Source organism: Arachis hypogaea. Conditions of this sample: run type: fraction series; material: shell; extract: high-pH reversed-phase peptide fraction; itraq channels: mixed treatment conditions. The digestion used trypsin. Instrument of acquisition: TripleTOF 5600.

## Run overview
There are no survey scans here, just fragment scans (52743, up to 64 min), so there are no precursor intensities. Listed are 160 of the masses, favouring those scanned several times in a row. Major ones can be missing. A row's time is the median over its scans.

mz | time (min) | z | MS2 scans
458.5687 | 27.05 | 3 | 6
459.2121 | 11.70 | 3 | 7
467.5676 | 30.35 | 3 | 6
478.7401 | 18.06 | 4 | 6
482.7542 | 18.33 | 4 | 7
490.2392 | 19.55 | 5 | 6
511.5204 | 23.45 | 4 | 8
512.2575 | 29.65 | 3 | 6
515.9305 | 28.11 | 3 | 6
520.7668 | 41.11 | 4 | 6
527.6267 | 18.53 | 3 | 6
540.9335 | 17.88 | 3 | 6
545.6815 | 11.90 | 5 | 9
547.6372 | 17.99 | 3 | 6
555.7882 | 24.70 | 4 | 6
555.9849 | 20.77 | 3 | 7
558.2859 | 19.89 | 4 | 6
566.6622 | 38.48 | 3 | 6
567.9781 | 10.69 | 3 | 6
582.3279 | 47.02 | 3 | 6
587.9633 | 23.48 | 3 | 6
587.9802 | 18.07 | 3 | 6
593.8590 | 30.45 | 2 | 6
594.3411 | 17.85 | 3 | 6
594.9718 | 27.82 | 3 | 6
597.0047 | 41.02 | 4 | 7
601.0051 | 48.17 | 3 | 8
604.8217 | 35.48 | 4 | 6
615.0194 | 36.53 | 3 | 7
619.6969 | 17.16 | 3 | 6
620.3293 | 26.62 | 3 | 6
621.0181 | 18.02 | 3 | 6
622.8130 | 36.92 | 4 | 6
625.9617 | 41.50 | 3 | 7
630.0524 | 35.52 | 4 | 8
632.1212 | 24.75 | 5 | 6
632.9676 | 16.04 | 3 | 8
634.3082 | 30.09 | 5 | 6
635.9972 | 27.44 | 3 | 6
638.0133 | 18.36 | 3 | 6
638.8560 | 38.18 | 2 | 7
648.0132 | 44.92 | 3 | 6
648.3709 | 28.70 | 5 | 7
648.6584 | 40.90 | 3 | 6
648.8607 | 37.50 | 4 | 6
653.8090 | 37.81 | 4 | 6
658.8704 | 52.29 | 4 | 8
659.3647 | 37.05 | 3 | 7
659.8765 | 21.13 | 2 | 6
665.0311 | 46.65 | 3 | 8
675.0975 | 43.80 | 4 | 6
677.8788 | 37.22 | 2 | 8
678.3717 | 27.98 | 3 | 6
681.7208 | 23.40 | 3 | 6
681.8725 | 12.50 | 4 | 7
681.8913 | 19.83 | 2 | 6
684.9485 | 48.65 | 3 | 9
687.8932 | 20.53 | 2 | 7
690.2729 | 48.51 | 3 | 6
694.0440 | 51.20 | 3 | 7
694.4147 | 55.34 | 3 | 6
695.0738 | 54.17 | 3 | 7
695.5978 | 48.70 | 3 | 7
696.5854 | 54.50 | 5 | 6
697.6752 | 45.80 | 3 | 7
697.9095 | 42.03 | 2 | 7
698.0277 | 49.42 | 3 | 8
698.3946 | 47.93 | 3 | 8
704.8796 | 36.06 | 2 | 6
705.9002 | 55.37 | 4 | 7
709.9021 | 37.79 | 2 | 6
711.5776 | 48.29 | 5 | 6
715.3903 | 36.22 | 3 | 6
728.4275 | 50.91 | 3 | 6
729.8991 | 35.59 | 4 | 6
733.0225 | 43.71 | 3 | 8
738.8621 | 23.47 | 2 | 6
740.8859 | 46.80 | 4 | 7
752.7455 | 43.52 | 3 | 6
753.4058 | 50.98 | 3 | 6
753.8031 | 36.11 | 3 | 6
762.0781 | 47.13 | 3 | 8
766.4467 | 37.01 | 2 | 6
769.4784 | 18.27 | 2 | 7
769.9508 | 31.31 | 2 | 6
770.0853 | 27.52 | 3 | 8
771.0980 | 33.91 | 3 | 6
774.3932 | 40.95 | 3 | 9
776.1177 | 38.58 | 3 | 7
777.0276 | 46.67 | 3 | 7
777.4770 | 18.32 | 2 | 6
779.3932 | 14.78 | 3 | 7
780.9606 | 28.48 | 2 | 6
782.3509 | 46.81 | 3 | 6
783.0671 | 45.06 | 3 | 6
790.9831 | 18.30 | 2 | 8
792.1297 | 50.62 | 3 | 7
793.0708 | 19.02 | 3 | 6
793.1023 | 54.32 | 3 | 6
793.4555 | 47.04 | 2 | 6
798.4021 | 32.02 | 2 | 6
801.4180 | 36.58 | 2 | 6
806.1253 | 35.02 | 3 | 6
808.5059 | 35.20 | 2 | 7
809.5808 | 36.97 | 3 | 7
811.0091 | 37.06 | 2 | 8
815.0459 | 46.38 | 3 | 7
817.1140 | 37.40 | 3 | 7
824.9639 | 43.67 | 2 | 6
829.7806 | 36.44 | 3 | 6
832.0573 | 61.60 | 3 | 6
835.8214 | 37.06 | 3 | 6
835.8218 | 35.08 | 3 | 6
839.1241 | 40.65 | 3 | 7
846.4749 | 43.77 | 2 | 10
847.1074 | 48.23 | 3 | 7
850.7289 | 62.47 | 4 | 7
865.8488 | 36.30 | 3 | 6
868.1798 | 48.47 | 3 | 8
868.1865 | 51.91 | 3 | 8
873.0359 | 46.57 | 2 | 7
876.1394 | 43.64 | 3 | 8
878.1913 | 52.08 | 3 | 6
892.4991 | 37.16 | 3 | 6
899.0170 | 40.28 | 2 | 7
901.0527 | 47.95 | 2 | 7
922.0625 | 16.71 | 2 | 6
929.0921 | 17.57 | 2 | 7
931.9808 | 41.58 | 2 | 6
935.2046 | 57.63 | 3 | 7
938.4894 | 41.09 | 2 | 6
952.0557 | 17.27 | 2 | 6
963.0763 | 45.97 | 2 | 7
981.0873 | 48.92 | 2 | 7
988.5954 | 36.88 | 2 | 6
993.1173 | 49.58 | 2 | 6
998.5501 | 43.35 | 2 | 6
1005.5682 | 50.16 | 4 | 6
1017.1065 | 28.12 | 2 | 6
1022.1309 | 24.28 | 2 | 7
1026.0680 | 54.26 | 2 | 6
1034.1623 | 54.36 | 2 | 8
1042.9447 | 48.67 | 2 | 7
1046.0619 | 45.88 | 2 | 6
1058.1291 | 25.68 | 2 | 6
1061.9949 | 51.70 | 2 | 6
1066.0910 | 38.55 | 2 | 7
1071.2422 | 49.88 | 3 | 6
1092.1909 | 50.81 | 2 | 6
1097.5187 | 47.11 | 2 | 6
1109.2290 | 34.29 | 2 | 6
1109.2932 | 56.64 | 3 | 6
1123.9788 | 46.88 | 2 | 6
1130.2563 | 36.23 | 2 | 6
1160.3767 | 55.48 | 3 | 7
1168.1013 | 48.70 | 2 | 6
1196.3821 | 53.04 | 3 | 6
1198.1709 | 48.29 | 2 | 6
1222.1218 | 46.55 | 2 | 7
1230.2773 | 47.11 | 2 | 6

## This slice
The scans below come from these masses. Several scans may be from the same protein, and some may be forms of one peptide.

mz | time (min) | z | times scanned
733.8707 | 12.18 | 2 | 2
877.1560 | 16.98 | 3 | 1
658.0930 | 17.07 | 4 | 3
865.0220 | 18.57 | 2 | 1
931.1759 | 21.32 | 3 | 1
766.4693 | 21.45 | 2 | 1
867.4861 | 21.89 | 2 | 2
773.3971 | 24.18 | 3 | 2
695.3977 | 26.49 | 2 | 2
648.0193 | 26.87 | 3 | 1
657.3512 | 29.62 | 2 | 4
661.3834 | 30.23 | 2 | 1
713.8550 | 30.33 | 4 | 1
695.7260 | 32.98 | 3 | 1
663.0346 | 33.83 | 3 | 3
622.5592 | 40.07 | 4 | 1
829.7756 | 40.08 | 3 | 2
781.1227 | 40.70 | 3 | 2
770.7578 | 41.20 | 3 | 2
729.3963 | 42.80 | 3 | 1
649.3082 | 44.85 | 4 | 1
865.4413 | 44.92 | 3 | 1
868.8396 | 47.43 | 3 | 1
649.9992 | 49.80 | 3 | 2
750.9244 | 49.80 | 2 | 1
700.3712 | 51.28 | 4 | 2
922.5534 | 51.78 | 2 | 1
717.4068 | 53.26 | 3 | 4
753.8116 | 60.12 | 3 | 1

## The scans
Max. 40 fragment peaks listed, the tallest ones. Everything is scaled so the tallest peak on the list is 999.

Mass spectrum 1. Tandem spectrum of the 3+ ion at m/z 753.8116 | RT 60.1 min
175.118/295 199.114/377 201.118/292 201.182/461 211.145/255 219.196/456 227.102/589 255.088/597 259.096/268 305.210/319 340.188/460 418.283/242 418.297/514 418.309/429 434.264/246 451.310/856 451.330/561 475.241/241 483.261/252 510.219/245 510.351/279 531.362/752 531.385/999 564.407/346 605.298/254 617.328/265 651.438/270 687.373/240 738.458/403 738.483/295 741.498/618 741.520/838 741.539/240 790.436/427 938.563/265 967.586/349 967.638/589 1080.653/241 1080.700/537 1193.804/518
Potential peptides:
1. [+304.2054]-LLPLPELLQSISSIK[+304.2054] (99%)
Source protein: KIB1-4 beta-propeller domain-containing protein (Ahy_A05g021764, A0A445CYL2)
Peak identities: 451.310 -> y1, 564.407 -> y2, 651.438 -> y3, 738.458 -> y4, 418.297 -> b1, 531.385 -> b2, 741.520 -> b4, 1080.700 -> b7, 1193.804 -> b8, 340.188 -> internal LPE

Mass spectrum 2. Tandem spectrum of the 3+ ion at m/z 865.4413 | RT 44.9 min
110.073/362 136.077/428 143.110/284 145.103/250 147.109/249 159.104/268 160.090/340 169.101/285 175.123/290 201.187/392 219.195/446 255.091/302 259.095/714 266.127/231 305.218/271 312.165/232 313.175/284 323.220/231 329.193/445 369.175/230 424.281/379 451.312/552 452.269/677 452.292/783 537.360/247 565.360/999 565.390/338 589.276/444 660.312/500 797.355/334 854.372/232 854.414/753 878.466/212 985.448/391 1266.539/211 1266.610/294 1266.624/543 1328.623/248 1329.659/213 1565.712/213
Potential peptides:
1. [+304.2054]-FLPSEFGMDPALMGHAMEPGR (90%)
Source protein: NmrA-like domain-containing protein (Ahy_Scaffold1g107357, A0A444WVF7)
Peak identities: 329.193 -> y3, 589.276 -> y5, 660.312 -> y6, 1266.610 -> y12, 565.360 -> b2, 312.165 -> y3-NH3, 424.281 -> a1, 266.127 -> internal GHA, 110.073 -> immonium H

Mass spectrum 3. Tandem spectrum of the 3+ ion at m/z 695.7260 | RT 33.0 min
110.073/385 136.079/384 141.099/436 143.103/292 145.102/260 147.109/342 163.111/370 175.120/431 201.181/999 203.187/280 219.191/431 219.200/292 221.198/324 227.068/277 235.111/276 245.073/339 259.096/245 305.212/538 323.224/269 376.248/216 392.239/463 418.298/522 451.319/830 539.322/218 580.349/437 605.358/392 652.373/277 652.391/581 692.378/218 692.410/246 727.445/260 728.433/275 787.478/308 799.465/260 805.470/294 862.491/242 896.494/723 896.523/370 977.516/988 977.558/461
Potential peptides:
1. [+304.2054]-SVNSLGDLVPFSNK[+304.2054] (99%)
Source protein: a variant or close relative of allene-oxide cyclase (Ahy_Scaffold8g108482, A0A444WNM3)
Peak identities: 451.319 -> y1, 652.391 -> y3, 799.465 -> y4, 896.523 -> y5, 392.239 -> b1, 605.358 -> b3, 692.378 -> b4, 805.470 -> b5, 862.491 -> b6, 977.516 -> b7, 977.558 -> y6-H2O, 305.212 -> cleaved tag

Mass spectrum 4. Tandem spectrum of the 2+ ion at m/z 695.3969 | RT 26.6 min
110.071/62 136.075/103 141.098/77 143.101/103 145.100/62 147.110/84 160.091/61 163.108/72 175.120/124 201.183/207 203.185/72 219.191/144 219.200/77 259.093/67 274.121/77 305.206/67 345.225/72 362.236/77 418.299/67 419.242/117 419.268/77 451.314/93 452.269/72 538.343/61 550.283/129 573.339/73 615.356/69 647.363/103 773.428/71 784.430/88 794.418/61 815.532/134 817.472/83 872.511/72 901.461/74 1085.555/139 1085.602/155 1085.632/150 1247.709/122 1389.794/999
Potential peptides:
1. [+304.2054]-GGVVAEVEGLR (90%)
Source protein: Small ribosomal subunit protein bS1c (Ahy_A01g001129, A0A445EMF5)
Peak identities: 175.120 -> y1, 345.225 -> y3, 573.339 -> y5, 362.236 -> b1, 817.472 -> b6

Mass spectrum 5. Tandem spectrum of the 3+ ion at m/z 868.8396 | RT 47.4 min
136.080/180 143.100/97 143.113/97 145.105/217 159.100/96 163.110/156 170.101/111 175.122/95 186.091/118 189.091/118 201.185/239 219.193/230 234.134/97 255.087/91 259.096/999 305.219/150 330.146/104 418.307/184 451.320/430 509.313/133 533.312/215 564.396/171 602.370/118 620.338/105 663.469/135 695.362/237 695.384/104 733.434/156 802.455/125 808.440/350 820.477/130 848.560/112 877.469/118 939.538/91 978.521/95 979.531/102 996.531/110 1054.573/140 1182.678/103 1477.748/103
Potential peptides:
1. [+304.2054]-GFEGISTLVDVGGGYGQVLK[+304.2054] (90%)
Source protein: O-methyltransferase domain-containing protein (Ahy_B10g106465, A0A444XBJ3)
Peak identities: 451.320 -> y1, 564.396 -> y2, 663.469 -> y3, 848.560 -> y5, 1182.678 -> y9, 695.362 -> b4, 808.440 -> b5, 996.531 -> b7, 620.338 -> b3-H2O, 877.469 -> b6-H2O, 978.521 -> b7-H2O, 979.531 -> b7-H2O iso1

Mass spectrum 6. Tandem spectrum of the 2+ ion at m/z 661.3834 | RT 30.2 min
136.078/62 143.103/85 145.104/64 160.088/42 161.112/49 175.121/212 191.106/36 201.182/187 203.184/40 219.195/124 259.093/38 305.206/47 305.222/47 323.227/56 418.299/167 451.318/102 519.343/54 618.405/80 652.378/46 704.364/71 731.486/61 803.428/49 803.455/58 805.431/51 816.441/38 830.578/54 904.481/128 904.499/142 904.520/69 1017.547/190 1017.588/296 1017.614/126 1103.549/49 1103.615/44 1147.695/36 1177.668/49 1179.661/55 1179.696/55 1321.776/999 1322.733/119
Potential peptides:
1. [+304.2054]-LTVIVMADR (99%)
Source protein: Phytocyanin domain-containing protein (Ahy_A03g015012, A0A445DZD0)
Peak identities: 175.121 -> y1, 704.364 -> y6, 803.455 -> y7, 904.499 -> y8, 418.299 -> b1, 519.343 -> b2, 618.405 -> b3, 731.486 -> b4, 830.578 -> b5, 1147.695 -> b8, 652.378 -> precursor-H2O 2+

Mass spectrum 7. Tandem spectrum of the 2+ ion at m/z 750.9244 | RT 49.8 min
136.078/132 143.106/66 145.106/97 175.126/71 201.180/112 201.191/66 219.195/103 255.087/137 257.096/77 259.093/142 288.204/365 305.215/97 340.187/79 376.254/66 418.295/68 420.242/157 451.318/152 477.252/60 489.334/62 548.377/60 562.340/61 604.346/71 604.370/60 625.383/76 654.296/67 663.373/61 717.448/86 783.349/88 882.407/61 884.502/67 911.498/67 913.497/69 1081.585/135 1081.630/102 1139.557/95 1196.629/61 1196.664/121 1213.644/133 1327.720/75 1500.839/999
Potential peptides:
1. [+304.2054]-DGLFFLTDLR (90%)
Source protein: Zeaxanthin epoxidase, chloroplastic (Ahy_B01g052743, A0A445AQE0)
Peak identities: 288.204 -> y2, 911.498 -> y7, 1081.585 -> y9, 420.242 -> b1, 477.252 -> b2, 1213.644 -> b8, 562.340 -> a3, 1500.839 -> precursor, 305.215 -> cleaved tag

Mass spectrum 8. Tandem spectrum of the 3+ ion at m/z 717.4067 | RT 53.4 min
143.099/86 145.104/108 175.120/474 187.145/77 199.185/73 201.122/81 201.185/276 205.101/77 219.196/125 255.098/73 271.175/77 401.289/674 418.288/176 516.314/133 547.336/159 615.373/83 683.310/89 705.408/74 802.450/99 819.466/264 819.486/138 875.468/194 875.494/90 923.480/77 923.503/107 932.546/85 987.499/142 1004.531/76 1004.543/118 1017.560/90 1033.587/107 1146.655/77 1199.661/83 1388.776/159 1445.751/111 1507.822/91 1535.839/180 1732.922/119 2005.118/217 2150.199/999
Potential peptides:
1. [+304.2054]-LEGERDITLGFVDLLR (99%)
Source protein: Ribulose bisphosphate carboxylase large chain (Ahy_A09g044407, A0A445BK17)
Peak identities: 175.120 -> y1, 401.289 -> y3, 516.314 -> y4, 615.373 -> y5, 819.466 -> y7, 932.546 -> y8, 1033.587 -> y9, 802.450 -> y14 2+, 1732.922 -> y15, 547.336 -> b2, 1004.531 -> b6, 1388.776 -> b10, 1535.839 -> b11, 875.468 -> b13 2+, 271.175 -> y2-NH3, 987.499 -> b6-NH3, 923.503 -> b14-NH3 2+, 2150.199 -> precursor

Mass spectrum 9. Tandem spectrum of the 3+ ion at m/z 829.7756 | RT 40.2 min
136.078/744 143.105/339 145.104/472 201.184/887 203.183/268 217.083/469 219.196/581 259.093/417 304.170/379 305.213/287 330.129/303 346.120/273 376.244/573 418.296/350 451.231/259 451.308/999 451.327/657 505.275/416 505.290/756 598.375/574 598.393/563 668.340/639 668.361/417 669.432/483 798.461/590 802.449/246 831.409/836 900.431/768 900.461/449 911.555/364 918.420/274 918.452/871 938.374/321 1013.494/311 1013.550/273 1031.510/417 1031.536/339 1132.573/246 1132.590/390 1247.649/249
Potential peptides:
1. [+304.2054]-AEYYSITDEEALEAFK[+304.2054] (99%)
Source protein: Tryptophan synthase (Ahy_B01g051495, A0A445ALZ9)
Peak identities: 598.393 -> y2, 669.432 -> y3, 798.461 -> y4, 911.555 -> y5, 376.244 -> b1, 505.290 -> b2, 668.361 -> b3, 831.409 -> b4, 918.452 -> b5, 1031.536 -> b6, 1132.590 -> b7, 900.431 -> b5-H2O, 217.083 -> internal TD, 259.093 -> internal EE, 330.129 -> internal EEA, 136.078 -> immonium Y, 305.213 -> cleaved tag

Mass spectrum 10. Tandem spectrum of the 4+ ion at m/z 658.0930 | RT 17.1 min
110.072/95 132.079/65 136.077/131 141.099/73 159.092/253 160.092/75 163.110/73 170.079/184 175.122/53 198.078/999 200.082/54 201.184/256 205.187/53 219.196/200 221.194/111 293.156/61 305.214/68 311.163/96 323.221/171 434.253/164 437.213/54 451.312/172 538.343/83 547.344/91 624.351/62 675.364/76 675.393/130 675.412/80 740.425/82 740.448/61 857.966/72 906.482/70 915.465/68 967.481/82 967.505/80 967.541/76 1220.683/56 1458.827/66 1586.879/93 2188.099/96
Potential peptides:
1. [+304.2054]-EIQYELQSSPPNQATTSK[+304.2054] (90%)
Source protein: Mitochondrial glycoprotein (Ahy_B09g094646, A0A444XBW0)
Peak identities: 451.312 -> y1, 538.343 -> y2, 740.448 -> y4, 624.351 -> y9 2+, 434.253 -> b1, 547.344 -> b2, 675.393 -> b3, 967.505 -> b5, 136.077 -> immonium Y, 305.214 -> cleaved tag

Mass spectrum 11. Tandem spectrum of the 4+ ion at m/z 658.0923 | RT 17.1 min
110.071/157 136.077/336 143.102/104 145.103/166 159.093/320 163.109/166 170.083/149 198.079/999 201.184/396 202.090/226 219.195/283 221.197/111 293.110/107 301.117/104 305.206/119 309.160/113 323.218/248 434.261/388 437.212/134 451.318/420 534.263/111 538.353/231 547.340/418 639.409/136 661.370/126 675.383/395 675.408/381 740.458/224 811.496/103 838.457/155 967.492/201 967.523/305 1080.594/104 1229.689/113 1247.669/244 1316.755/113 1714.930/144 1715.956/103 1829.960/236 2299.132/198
The same precursor as scan 10 and at about the same time. The peaks in common include scan 10's b1, b2, b3, b5, y1, y2 and y4.
Potential peptides:
1. [+304.2054]-EIQYELQSSPPNQATTSK[+304.2054] (99%)
Source protein: Mitochondrial glycoprotein (Ahy_B09g094646, A0A444XBW0)
Peak identities: 451.318 -> y1, 538.353 -> y2, 639.409 -> y3, 740.458 -> y4, 811.496 -> y5, 1247.669 -> y9, 434.261 -> b1, 547.340 -> b2, 675.408 -> b3, 838.457 -> b4, 967.492 -> b5, 1080.594 -> b6, 1229.689 -> y9-H2O, 136.077 -> immonium Y

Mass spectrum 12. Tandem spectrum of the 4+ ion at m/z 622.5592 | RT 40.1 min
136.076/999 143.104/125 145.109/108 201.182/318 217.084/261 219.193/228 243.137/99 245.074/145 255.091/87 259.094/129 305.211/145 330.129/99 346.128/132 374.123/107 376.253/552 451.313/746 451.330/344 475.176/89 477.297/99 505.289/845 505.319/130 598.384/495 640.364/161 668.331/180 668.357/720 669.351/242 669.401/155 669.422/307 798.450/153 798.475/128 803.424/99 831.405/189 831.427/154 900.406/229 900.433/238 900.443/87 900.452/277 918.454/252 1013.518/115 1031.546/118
The same neutral mass as scan 9, in a different charge state and at about the same time. The peaks in common include scan 9's b2, b3, b4, b5, b6, y2, y3 and y4.
Potential peptides:
1. [+304.2054]-AEYYSITDEEALEAFK[+304.2054] (99%)
Source protein: Tryptophan synthase (Ahy_B01g051495, A0A445ALZ9)
Peak identities: 451.313 -> y1, 598.384 -> y2, 669.422 -> y3, 798.475 -> y4, 376.253 -> b1, 505.289 -> b2, 668.357 -> b3, 831.427 -> b4, 918.454 -> b5, 1031.546 -> b6, 669.351 -> y9-H2O 2+, 900.443 -> b5-H2O, 1013.518 -> b6-H2O, 477.297 -> a2, 640.364 -> a3, 803.424 -> a4, 217.084 -> internal TD, 259.094 -> internal EE, 330.129 -> internal EEA, 346.128 -> internal TDE, 374.123 -> internal DEE, 136.076 -> immonium Y, 305.211 -> cleaved tag

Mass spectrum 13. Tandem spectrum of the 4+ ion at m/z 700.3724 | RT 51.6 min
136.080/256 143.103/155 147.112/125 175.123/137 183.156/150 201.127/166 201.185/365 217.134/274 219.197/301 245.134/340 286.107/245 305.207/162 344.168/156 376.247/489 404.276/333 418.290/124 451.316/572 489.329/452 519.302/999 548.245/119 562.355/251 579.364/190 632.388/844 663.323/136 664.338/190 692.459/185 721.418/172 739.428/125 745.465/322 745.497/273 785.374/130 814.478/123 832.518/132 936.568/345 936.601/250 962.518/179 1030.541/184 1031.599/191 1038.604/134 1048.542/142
Potential peptides:
1. [+304.2054]-AIYSIADISGTPLTEGQIVNFER (60%)
Source protein: Protein Ycf2 (ycf2, A0A158UT93), if the peptide is right
Peak identities: 664.338 -> y5, 962.518 -> y8, 1030.541 -> y19 2+, 376.247 -> b1, 489.329 -> b2, 739.428 -> b4, 548.245 -> y4-NH3, 721.418 -> b4-H2O

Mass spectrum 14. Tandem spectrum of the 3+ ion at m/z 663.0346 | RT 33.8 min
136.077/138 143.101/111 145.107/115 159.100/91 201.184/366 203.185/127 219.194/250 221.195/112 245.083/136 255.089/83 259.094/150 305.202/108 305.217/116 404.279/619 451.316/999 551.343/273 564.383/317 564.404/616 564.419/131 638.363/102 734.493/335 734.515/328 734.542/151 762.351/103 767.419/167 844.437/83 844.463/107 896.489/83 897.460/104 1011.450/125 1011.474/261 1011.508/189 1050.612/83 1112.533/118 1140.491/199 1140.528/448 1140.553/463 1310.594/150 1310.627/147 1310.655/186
Potential peptides:
1. [+304.2054]-VFSEEDEIGILK[+304.2054] (99%)
Source protein: Glabrous enhancer-binding protein-like DBD domain-containing protein (DS421_19g655390, A0A6B9VAF6)
Peak identities: 451.316 -> y1, 564.404 -> y2, 734.515 -> y4, 404.279 -> b1, 551.343 -> b2, 767.419 -> b4, 1011.508 -> b6, 1140.528 -> b7, 1310.655 -> b9, 1112.533 -> a7

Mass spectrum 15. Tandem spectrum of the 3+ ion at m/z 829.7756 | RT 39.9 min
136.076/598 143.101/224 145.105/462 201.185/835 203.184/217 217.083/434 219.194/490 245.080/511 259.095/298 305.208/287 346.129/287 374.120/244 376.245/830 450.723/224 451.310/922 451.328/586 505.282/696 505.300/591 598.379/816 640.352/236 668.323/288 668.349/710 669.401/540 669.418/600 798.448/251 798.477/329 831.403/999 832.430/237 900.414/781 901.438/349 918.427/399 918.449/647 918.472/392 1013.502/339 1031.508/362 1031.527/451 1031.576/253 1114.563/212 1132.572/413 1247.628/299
Same precursor as scan 9 and at about the same time. Shared peaks include scan 9's b3, b4, b5, b6, b7, y2, y3 and y4.
Potential peptides:
1. [+304.2054]-AEYYSITDEEALEAFK[+304.2054] (99%)
Source protein: Tryptophan synthase (Ahy_B01g051495, A0A445ALZ9)
Peak identities: 451.310 -> y1, 598.379 -> y2, 669.418 -> y3, 798.477 -> y4, 376.245 -> b1, 505.300 -> b2, 668.349 -> b3, 831.403 -> b4, 918.449 -> b5, 1031.527 -> b6, 1132.572 -> b7, 1247.628 -> b8, 901.438 -> y13-H2O 2+, 1013.502 -> b6-H2O, 1114.563 -> b7-H2O, 640.352 -> a3, 136.076 -> immonium Y, 305.208 -> cleaved tag

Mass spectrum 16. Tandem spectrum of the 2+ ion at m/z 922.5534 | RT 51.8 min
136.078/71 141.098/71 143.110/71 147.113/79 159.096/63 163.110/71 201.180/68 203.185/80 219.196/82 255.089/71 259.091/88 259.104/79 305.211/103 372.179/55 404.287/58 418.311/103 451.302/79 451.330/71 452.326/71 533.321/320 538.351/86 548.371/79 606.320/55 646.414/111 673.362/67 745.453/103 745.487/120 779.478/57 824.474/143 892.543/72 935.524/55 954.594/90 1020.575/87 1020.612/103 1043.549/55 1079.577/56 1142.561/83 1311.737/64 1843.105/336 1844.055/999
Potential peptides:
1. [+304.2054]-LDLVFQPFEK[+304.2054] (99%)
Source protein: 3-hydroxyisobutyryl-CoA hydrolase (Ahy_A10g050669, A0A445BA00)
Peak identities: 824.474 -> y4, 1311.737 -> y8, 533.321 -> b2, 646.414 -> b3, 745.487 -> b4, 892.543 -> b5, 1020.612 -> b6, 935.524 -> y5-NH3, 305.211 -> cleaved tag

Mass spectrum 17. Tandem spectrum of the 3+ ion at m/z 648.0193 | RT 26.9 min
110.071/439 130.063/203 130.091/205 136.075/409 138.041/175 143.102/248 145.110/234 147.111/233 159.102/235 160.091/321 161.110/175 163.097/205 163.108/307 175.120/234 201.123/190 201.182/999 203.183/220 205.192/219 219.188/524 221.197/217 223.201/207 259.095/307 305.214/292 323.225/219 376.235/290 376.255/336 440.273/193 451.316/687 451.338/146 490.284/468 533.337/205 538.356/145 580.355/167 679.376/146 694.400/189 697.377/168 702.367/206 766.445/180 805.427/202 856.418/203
Potential peptides:
1. [+304.2054]-ANPDATFLDIEK[+304.2054] (90%)
Source protein: S1 motif domain-containing protein (Ahy_B03g064055, A0A444ZYJ0)
Peak identities: 451.316 -> y1, 580.355 -> y2, 376.255 -> b1, 490.284 -> b2, 702.367 -> b4

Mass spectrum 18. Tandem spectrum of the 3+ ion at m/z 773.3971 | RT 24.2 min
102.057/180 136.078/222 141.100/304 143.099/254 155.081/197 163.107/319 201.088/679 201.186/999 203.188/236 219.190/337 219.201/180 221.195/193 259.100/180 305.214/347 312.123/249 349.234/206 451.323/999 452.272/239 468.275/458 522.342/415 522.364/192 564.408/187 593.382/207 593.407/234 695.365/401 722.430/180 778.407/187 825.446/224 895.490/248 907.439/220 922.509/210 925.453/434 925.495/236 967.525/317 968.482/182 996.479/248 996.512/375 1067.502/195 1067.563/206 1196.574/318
Potential peptides:
1. [+304.2054]-FQDTEAAEAEAEEAAK[+304.2054] (99%)
Source protein: RWD domain-containing protein (DS421_19g640860, A0A6B9V3T5)
Peak identities: 451.323 -> y1, 522.364 -> y2, 593.382 -> y3, 722.430 -> y4, 922.509 -> y6, 452.272 -> b1, 695.365 -> b3, 925.453 -> b5, 996.479 -> b6, 1196.574 -> b8, 778.407 -> b4-H2O, 907.439 -> b5-H2O, 305.214 -> cleaved tag

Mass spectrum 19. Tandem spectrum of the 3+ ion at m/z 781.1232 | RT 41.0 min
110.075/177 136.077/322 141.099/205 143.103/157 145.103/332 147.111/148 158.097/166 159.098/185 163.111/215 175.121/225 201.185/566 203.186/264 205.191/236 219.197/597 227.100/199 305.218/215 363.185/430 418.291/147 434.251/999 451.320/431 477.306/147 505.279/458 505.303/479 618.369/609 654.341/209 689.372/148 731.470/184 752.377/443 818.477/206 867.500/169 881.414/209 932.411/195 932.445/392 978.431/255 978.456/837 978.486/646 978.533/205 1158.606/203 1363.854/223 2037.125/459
Potential peptides:
1. [+304.2054]-EAIISLK[+304.2054]PELFEGMR (99%)
Source protein: Mitochondrial import receptor subunit TOM40-1 (Ahy_B03g062440, A0A444ZU48)
Peak identities: 175.121 -> y1, 363.185 -> y3, 752.377 -> y6, 881.414 -> y7, 978.486 -> y8, 434.251 -> b1, 618.369 -> b3, 731.470 -> b4, 818.477 -> b5, 1363.854 -> b7, 477.306 -> a2

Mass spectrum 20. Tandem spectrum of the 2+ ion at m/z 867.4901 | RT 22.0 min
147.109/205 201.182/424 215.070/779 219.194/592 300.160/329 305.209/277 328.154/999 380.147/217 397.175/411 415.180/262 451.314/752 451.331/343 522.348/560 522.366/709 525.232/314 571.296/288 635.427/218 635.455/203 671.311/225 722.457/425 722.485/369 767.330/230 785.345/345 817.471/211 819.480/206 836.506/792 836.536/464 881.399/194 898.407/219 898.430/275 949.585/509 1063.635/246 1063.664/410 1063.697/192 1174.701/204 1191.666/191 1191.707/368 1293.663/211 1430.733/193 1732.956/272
Potential peptides: unidentified

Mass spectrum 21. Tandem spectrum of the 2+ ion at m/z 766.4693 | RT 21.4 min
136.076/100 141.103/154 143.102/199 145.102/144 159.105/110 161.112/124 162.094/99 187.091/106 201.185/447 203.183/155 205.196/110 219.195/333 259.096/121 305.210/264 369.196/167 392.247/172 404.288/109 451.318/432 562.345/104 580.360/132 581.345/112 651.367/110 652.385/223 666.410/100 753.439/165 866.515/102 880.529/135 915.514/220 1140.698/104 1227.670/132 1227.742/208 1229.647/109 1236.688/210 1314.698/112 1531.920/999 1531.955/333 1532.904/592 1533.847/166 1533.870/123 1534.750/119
Potential peptides:
1. [+304.2054]-SFLTIGASK[+304.2054] (95%)
Source protein: Peptidase A1 domain-containing protein (Ahy_A05g022186, A0A445CZT6)
Peak identities: 451.318 -> y1, 666.410 -> y4, 880.529 -> y6, 1140.698 -> y8, 392.247 -> b1, 652.385 -> b3, 753.439 -> b4, 866.515 -> b5, 562.345 -> y8-NH3 2+, 1531.920 -> precursor, 305.210 -> cleaved tag

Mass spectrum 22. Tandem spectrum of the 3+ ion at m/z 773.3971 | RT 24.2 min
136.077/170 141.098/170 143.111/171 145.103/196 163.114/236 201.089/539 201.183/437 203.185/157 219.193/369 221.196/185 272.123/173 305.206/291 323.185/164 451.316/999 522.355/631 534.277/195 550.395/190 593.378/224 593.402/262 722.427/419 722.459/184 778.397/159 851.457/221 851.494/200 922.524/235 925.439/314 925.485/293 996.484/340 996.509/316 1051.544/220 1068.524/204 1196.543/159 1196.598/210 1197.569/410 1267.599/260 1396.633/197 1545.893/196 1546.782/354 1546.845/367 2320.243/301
Same precursor as scan 18 and at about the same time. Shared peaks include that scan's b5, b6, b8, y1, y2, y4 and y6.
Potential peptides:
1. [+304.2054]-FQDTEAAEAEAEEAAK[+304.2054] (99%)
Source protein: RWD domain-containing protein (DS421_19g640860, A0A6B9V3T5)
Peak identities: 451.316 -> y1, 522.355 -> y2, 593.402 -> y3, 722.427 -> y4, 851.494 -> y5, 922.524 -> y6, 1051.544 -> y7, 925.439 -> b5, 996.484 -> b6, 1196.598 -> b8, 1267.599 -> b9, 1396.633 -> b10, 778.397 -> b4-H2O, 272.123 -> internal EAA

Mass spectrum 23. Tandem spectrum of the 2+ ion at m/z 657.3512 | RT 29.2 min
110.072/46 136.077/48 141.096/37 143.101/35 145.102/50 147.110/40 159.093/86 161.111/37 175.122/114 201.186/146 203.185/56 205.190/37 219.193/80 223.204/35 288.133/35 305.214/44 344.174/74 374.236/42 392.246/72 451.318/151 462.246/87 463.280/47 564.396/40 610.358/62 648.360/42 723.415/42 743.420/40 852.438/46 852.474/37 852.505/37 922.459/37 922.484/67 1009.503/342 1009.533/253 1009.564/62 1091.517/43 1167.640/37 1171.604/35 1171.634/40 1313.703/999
Potential peptides:
1. [+304.2054]-SAFLETWR (99%)
Source protein: Beta-adaptin-like protein (Ahy_A03g016193, A0A445E2J5)
Peak identities: 175.122 -> y1, 462.246 -> y3, 922.484 -> y7, 392.246 -> b1, 463.280 -> b2, 610.358 -> b3, 852.474 -> b5, 344.174 -> y2-NH3, 648.360 -> precursor-H2O 2+, 159.093 -> immonium W, 305.214 -> cleaved tag

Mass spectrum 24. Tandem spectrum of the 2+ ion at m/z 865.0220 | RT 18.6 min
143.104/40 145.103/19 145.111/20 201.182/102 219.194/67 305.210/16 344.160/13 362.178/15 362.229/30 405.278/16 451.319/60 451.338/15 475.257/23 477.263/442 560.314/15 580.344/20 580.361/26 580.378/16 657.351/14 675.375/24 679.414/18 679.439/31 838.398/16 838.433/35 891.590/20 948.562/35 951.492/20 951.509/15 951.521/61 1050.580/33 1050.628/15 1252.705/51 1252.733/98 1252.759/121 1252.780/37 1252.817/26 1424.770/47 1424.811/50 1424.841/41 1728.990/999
Potential peptides:
1. [+304.2054]-GDPTYLVVEK[+304.2054] (99%)
Source protein: plastoquinol--plastocyanin reductase (Ahy_A03g015418, A0A445E0E4)
Peak identities: 451.319 -> y1, 580.361 -> y2, 679.439 -> y3, 891.590 -> y5, 1252.733 -> y8, 362.229 -> b1, 477.263 -> b2, 838.433 -> b5, 951.509 -> b6, 1050.580 -> b7, 675.375 -> y9-H2O 2+, 657.351 -> b4-H2O, 475.257 -> internal PTYL

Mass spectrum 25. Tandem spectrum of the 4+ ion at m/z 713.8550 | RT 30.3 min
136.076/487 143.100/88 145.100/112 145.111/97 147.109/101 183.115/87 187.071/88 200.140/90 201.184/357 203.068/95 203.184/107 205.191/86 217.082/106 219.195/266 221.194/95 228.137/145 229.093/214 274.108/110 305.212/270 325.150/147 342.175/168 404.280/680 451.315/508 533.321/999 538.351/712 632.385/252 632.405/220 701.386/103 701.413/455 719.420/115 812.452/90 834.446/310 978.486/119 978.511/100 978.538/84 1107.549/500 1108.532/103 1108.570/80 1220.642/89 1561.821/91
Potential peptides:
1. [+304.2054]-VEVSDSGELNNLMDSEQYSK[+304.2054] (99%)
Source protein: Glycine cleavage system H protein (Ahy_A04g020187, A0A445DHE6)
Peak identities: 451.315 -> y1, 538.351 -> y2, 701.413 -> y3, 404.280 -> b1, 533.321 -> b2, 632.385 -> b3, 719.420 -> b4, 834.446 -> b5, 978.511 -> b7, 1107.549 -> b8, 1220.642 -> b9, 1561.821 -> b12, 812.452 -> y4-NH3, 187.071 -> internal GE, 203.068 -> internal SD, 217.082 -> internal SE, 229.093 -> internal NN, 342.175 -> internal LNN, 136.076 -> immonium Y, 305.212 -> cleaved tag

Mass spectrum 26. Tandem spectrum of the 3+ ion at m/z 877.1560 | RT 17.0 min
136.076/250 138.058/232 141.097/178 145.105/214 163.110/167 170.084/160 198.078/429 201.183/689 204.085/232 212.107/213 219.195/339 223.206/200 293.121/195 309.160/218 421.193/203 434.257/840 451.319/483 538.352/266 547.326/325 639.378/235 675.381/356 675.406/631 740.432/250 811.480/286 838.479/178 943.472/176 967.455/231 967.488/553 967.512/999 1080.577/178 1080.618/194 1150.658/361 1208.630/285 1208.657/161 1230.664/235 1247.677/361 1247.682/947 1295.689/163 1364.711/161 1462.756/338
The same neutral mass as scan 10, at another charge and at about the same time. The peaks in common include scan 10's b1, b3, b5, y1, y2 and y4.
Potential peptides:
1. [+304.2054]-EIQYELQSSPPNQATTSK[+304.2054] (99%)
Source protein: Mitochondrial glycoprotein (Ahy_B09g094646, A0A444XBW0)
Peak identities: 451.319 -> y1, 538.352 -> y2, 740.432 -> y4, 811.480 -> y5, 1150.658 -> y8, 1247.682 -> y9, 434.257 -> b1, 675.406 -> b3, 967.512 -> b5, 1080.577 -> b6, 1208.657 -> b7, 1295.689 -> b8, 1230.664 -> y9-NH3, 1364.711 -> b9-H2O, 1462.756 -> b10-NH3, 136.076 -> immonium Y

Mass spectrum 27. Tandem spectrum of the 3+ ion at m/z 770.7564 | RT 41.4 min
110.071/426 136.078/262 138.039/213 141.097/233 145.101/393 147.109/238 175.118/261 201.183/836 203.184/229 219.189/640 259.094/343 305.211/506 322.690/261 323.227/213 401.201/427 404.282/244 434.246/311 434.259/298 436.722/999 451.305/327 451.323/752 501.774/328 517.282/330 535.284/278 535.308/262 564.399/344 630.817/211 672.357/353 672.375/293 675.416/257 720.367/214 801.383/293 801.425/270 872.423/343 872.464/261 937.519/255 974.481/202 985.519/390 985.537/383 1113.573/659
Potential peptides:
1. [+304.2054]-ETHEALQFLEDELK[+304.2054] (99%)
Source protein: glutathione transferase (Ahy_A04g019674, A0A444ZNA3)
Peak identities: 451.323 -> y1, 564.399 -> y2, 937.519 -> y5, 434.259 -> b1, 535.308 -> b2, 672.357 -> b3, 801.383 -> b4, 401.201 -> b4 2+, 872.423 -> b5, 436.722 -> b5 2+, 985.519 -> b6, 1113.573 -> b7, 630.817 -> b8 2+, 517.282 -> b2-H2O, 110.071 -> immonium H, 305.211 -> cleaved tag

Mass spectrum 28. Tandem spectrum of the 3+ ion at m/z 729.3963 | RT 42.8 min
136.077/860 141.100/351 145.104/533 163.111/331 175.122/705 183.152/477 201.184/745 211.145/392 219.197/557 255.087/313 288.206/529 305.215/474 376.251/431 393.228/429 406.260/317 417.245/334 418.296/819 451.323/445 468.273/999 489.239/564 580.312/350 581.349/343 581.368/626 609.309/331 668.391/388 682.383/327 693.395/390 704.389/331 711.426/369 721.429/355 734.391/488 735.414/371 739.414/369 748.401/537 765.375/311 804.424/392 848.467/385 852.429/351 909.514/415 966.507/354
Potential peptides:
1. [+304.2054]-YLSALGVENNQLYELR (99%)
Source protein: PsbP C-terminal domain-containing protein (Ahy_A02g009631, A0A445EHP2)
Peak identities: 175.122 -> y1, 288.206 -> y2, 417.245 -> y3, 580.312 -> y4, 693.395 -> y5, 468.273 -> b1, 581.368 -> b2, 668.391 -> b3, 739.414 -> b4, 804.424 -> y6-NH3, 721.429 -> b4-H2O, 136.077 -> immonium Y, 305.215 -> cleaved tag

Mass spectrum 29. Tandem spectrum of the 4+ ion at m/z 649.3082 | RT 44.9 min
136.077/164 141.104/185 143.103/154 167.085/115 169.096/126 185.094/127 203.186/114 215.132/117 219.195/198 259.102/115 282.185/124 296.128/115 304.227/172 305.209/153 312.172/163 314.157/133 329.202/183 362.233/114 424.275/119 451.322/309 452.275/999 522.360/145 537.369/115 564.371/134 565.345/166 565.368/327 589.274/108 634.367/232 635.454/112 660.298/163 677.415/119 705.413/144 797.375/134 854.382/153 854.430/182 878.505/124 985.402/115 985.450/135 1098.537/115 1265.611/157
Potential peptides:
1. [+304.2054]-FLPSEFGMDPALMGHAMEPGR (90%)
Source protein: NmrA-like domain-containing protein (Ahy_Scaffold1g107357, A0A444WVF7)
Peak identities: 589.274 -> y5, 797.375 -> y7, 854.382 -> y8, 985.450 -> y9, 1098.537 -> y10, 452.275 -> b1, 565.368 -> b2, 878.505 -> b5, 312.172 -> y3-NH3, 537.369 -> a2

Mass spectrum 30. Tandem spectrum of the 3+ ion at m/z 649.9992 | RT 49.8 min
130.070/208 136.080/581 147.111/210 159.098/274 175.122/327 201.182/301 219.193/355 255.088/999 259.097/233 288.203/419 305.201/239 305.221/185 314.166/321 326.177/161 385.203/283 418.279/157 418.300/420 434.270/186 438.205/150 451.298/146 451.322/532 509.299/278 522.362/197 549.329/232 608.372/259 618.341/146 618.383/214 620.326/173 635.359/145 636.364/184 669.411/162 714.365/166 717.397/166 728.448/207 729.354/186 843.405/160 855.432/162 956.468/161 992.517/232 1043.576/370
Potential peptides:
1. [+304.2054]-IMSIAGDINYYDIR (99%)
Source protein: Carboxypeptidase (Ahy_B08g094020, A0A444Y7W6)
Peak identities: 175.122 -> y1, 288.203 -> y2, 729.354 -> y5, 843.405 -> y6, 956.468 -> y7, 418.300 -> b1, 549.329 -> b2, 636.364 -> b3, 608.372 -> a3

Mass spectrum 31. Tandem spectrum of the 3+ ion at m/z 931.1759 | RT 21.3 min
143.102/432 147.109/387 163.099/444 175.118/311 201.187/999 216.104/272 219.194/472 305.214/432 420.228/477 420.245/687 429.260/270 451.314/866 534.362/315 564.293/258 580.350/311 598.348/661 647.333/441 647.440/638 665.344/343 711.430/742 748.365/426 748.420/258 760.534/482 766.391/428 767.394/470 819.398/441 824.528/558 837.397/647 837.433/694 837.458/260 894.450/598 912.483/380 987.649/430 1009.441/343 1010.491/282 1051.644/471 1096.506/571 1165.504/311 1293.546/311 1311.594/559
Potential peptides: no confident match

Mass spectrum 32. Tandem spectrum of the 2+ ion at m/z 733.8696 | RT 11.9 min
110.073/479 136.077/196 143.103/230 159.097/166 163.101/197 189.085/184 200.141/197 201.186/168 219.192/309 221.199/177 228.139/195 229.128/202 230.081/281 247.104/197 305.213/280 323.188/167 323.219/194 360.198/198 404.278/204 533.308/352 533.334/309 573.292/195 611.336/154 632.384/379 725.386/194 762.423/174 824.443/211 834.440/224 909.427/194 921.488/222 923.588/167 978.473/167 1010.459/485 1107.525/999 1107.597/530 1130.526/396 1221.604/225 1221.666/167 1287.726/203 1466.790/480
Relative to scan 25, the neutral mass is about 1385.67 Da lighter. The peaks in common include scan 25's b1, b2, b3 and b5.
Potential peptides:
1. [+304.2054]-VEVSDSGELNN (99%)
Source protein: Glycine cleavage system H protein (Ahy_A04g020187, A0A445DHE6)
Peak identities: 247.104 -> y2, 404.278 -> b1, 533.334 -> b2, 632.384 -> b3, 834.440 -> b5, 921.488 -> b6, 230.081 -> y2-NH3, 305.213 -> cleaved tag

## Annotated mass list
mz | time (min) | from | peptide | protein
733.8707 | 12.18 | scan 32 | [+304.2054]-VEVSDSGELNN | Glycine cleavage system H protein (A0A445DHE6)
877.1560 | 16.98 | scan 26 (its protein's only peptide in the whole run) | [+304.2054]-EIQYELQSSPPNQATTSK[+304.2054] | Mitochondrial glycoprotein (A0A444XBW0) (rests on one peptide)
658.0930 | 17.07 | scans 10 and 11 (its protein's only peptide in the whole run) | [+304.2054]-EIQYELQSSPPNQATTSK[+304.2054] | Mitochondrial glycoprotein (A0A444XBW0) (rests on one peptide)
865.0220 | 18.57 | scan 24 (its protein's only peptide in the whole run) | [+304.2054]-GDPTYLVVEK[+304.2054] | plastoquinol--plastocyanin reductase (A0A445E0E4) (rests on one peptide)
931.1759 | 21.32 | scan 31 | unassigned | -
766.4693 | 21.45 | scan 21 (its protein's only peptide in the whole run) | [+304.2054]-SFLTIGASK[+304.2054] | Peptidase A1 domain-containing protein (A0A445CZT6) (rests on one peptide)
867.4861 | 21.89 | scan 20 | unassigned | -
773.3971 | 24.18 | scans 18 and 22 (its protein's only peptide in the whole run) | [+304.2054]-FQDTEAAEAEAEEAAK[+304.2054] | RWD domain-containing protein (A0A6B9V3T5) (rests on one peptide)
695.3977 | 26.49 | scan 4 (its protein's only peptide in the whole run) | [+304.2054]-GGVVAEVEGLR | Small ribosomal subunit protein bS1c (A0A445EMF5) (rests on one peptide)
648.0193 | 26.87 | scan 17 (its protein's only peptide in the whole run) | [+304.2054]-ANPDATFLDIEK[+304.2054] | S1 motif domain-containing protein (A0A444ZYJ0) (rests on one peptide)
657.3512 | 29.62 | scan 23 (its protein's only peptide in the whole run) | [+304.2054]-SAFLETWR | Beta-adaptin-like protein (A0A445E2J5) (rests on one peptide)
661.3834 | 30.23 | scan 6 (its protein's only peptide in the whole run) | [+304.2054]-LTVIVMADR | Phytocyanin domain-containing protein (A0A445DZD0) (rests on one peptide)
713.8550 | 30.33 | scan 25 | [+304.2054]-VEVSDSGELNNLMDSEQYSK[+304.2054] | Glycine cleavage system H protein (A0A445DHE6)
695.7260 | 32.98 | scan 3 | [+304.2054]-SVNSLGDLVPFSNK[+304.2054] | a variant or close relative of allene-oxide cyclase (A0A444WNM3)
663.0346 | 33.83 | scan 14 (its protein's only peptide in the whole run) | [+304.2054]-VFSEEDEIGILK[+304.2054] | Glabrous enhancer-binding protein-like DBD domain-containing protein (A0A6B9VAF6) (rests on one peptide)
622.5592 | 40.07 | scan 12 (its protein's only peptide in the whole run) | [+304.2054]-AEYYSITDEEALEAFK[+304.2054] | Tryptophan synthase (A0A445ALZ9) (rests on one peptide)
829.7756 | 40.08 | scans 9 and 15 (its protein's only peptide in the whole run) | [+304.2054]-AEYYSITDEEALEAFK[+304.2054] | Tryptophan synthase (A0A445ALZ9) (rests on one peptide)
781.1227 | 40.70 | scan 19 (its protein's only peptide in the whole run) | [+304.2054]-EAIISLK[+304.2054]PELFEGMR | Mitochondrial import receptor subunit TOM40-1 (A0A444ZU48) (rests on one peptide)
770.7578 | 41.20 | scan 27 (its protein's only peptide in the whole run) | [+304.2054]-ETHEALQFLEDELK[+304.2054] | glutathione transferase (A0A444ZNA3) (rests on one peptide)
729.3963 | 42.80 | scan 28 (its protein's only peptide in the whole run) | [+304.2054]-YLSALGVENNQLYELR | PsbP C-terminal domain-containing protein (A0A445EHP2) (rests on one peptide)
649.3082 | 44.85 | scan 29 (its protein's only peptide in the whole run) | [+304.2054]-FLPSEFGMDPALMGHAMEPGR | NmrA-like domain-containing protein (A0A444WVF7) (rests on one peptide)
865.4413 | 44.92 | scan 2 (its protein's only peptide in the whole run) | [+304.2054]-FLPSEFGMDPALMGHAMEPGR | NmrA-like domain-containing protein (A0A444WVF7) (rests on one peptide)
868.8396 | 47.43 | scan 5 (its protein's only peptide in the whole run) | [+304.2054]-GFEGISTLVDVGGGYGQVLK[+304.2054] | O-methyltransferase domain-containing protein (A0A444XBJ3) (rests on one peptide)
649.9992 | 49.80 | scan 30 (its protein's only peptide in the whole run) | [+304.2054]-IMSIAGDINYYDIR | Carboxypeptidase (A0A444Y7W6) (rests on one peptide)
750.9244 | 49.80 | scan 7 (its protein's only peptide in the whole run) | [+304.2054]-DGLFFLTDLR | Zeaxanthin epoxidase, chloroplastic (A0A445AQE0) (rests on one peptide)
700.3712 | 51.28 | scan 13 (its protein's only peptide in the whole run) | [+304.2054]-AIYSIADISGTPLTEGQIVNFER (uncertain) | ycf2, if the peptide is right (rests on one peptide)
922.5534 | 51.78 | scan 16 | [+304.2054]-LDLVFQPFEK[+304.2054] | 3-hydroxyisobutyryl-CoA hydrolase (A0A445BA00)
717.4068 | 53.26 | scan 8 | [+304.2054]-LEGERDITLGFVDLLR | Ribulose bisphosphate carboxylase large chain (A0A445BK17)
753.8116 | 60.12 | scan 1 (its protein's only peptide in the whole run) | [+304.2054]-LLPLPELLQSISSIK[+304.2054] | KIB1-4 beta-propeller domain-containing protein (A0A445CYL2) (rests on one peptide)

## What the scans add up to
- Scans 25 and 32: 2 peptides of Glycine cleavage system H protein (Ahy_A04g020187, A0A445DHE6). These scans cover residues 127-146 of its 155 residues.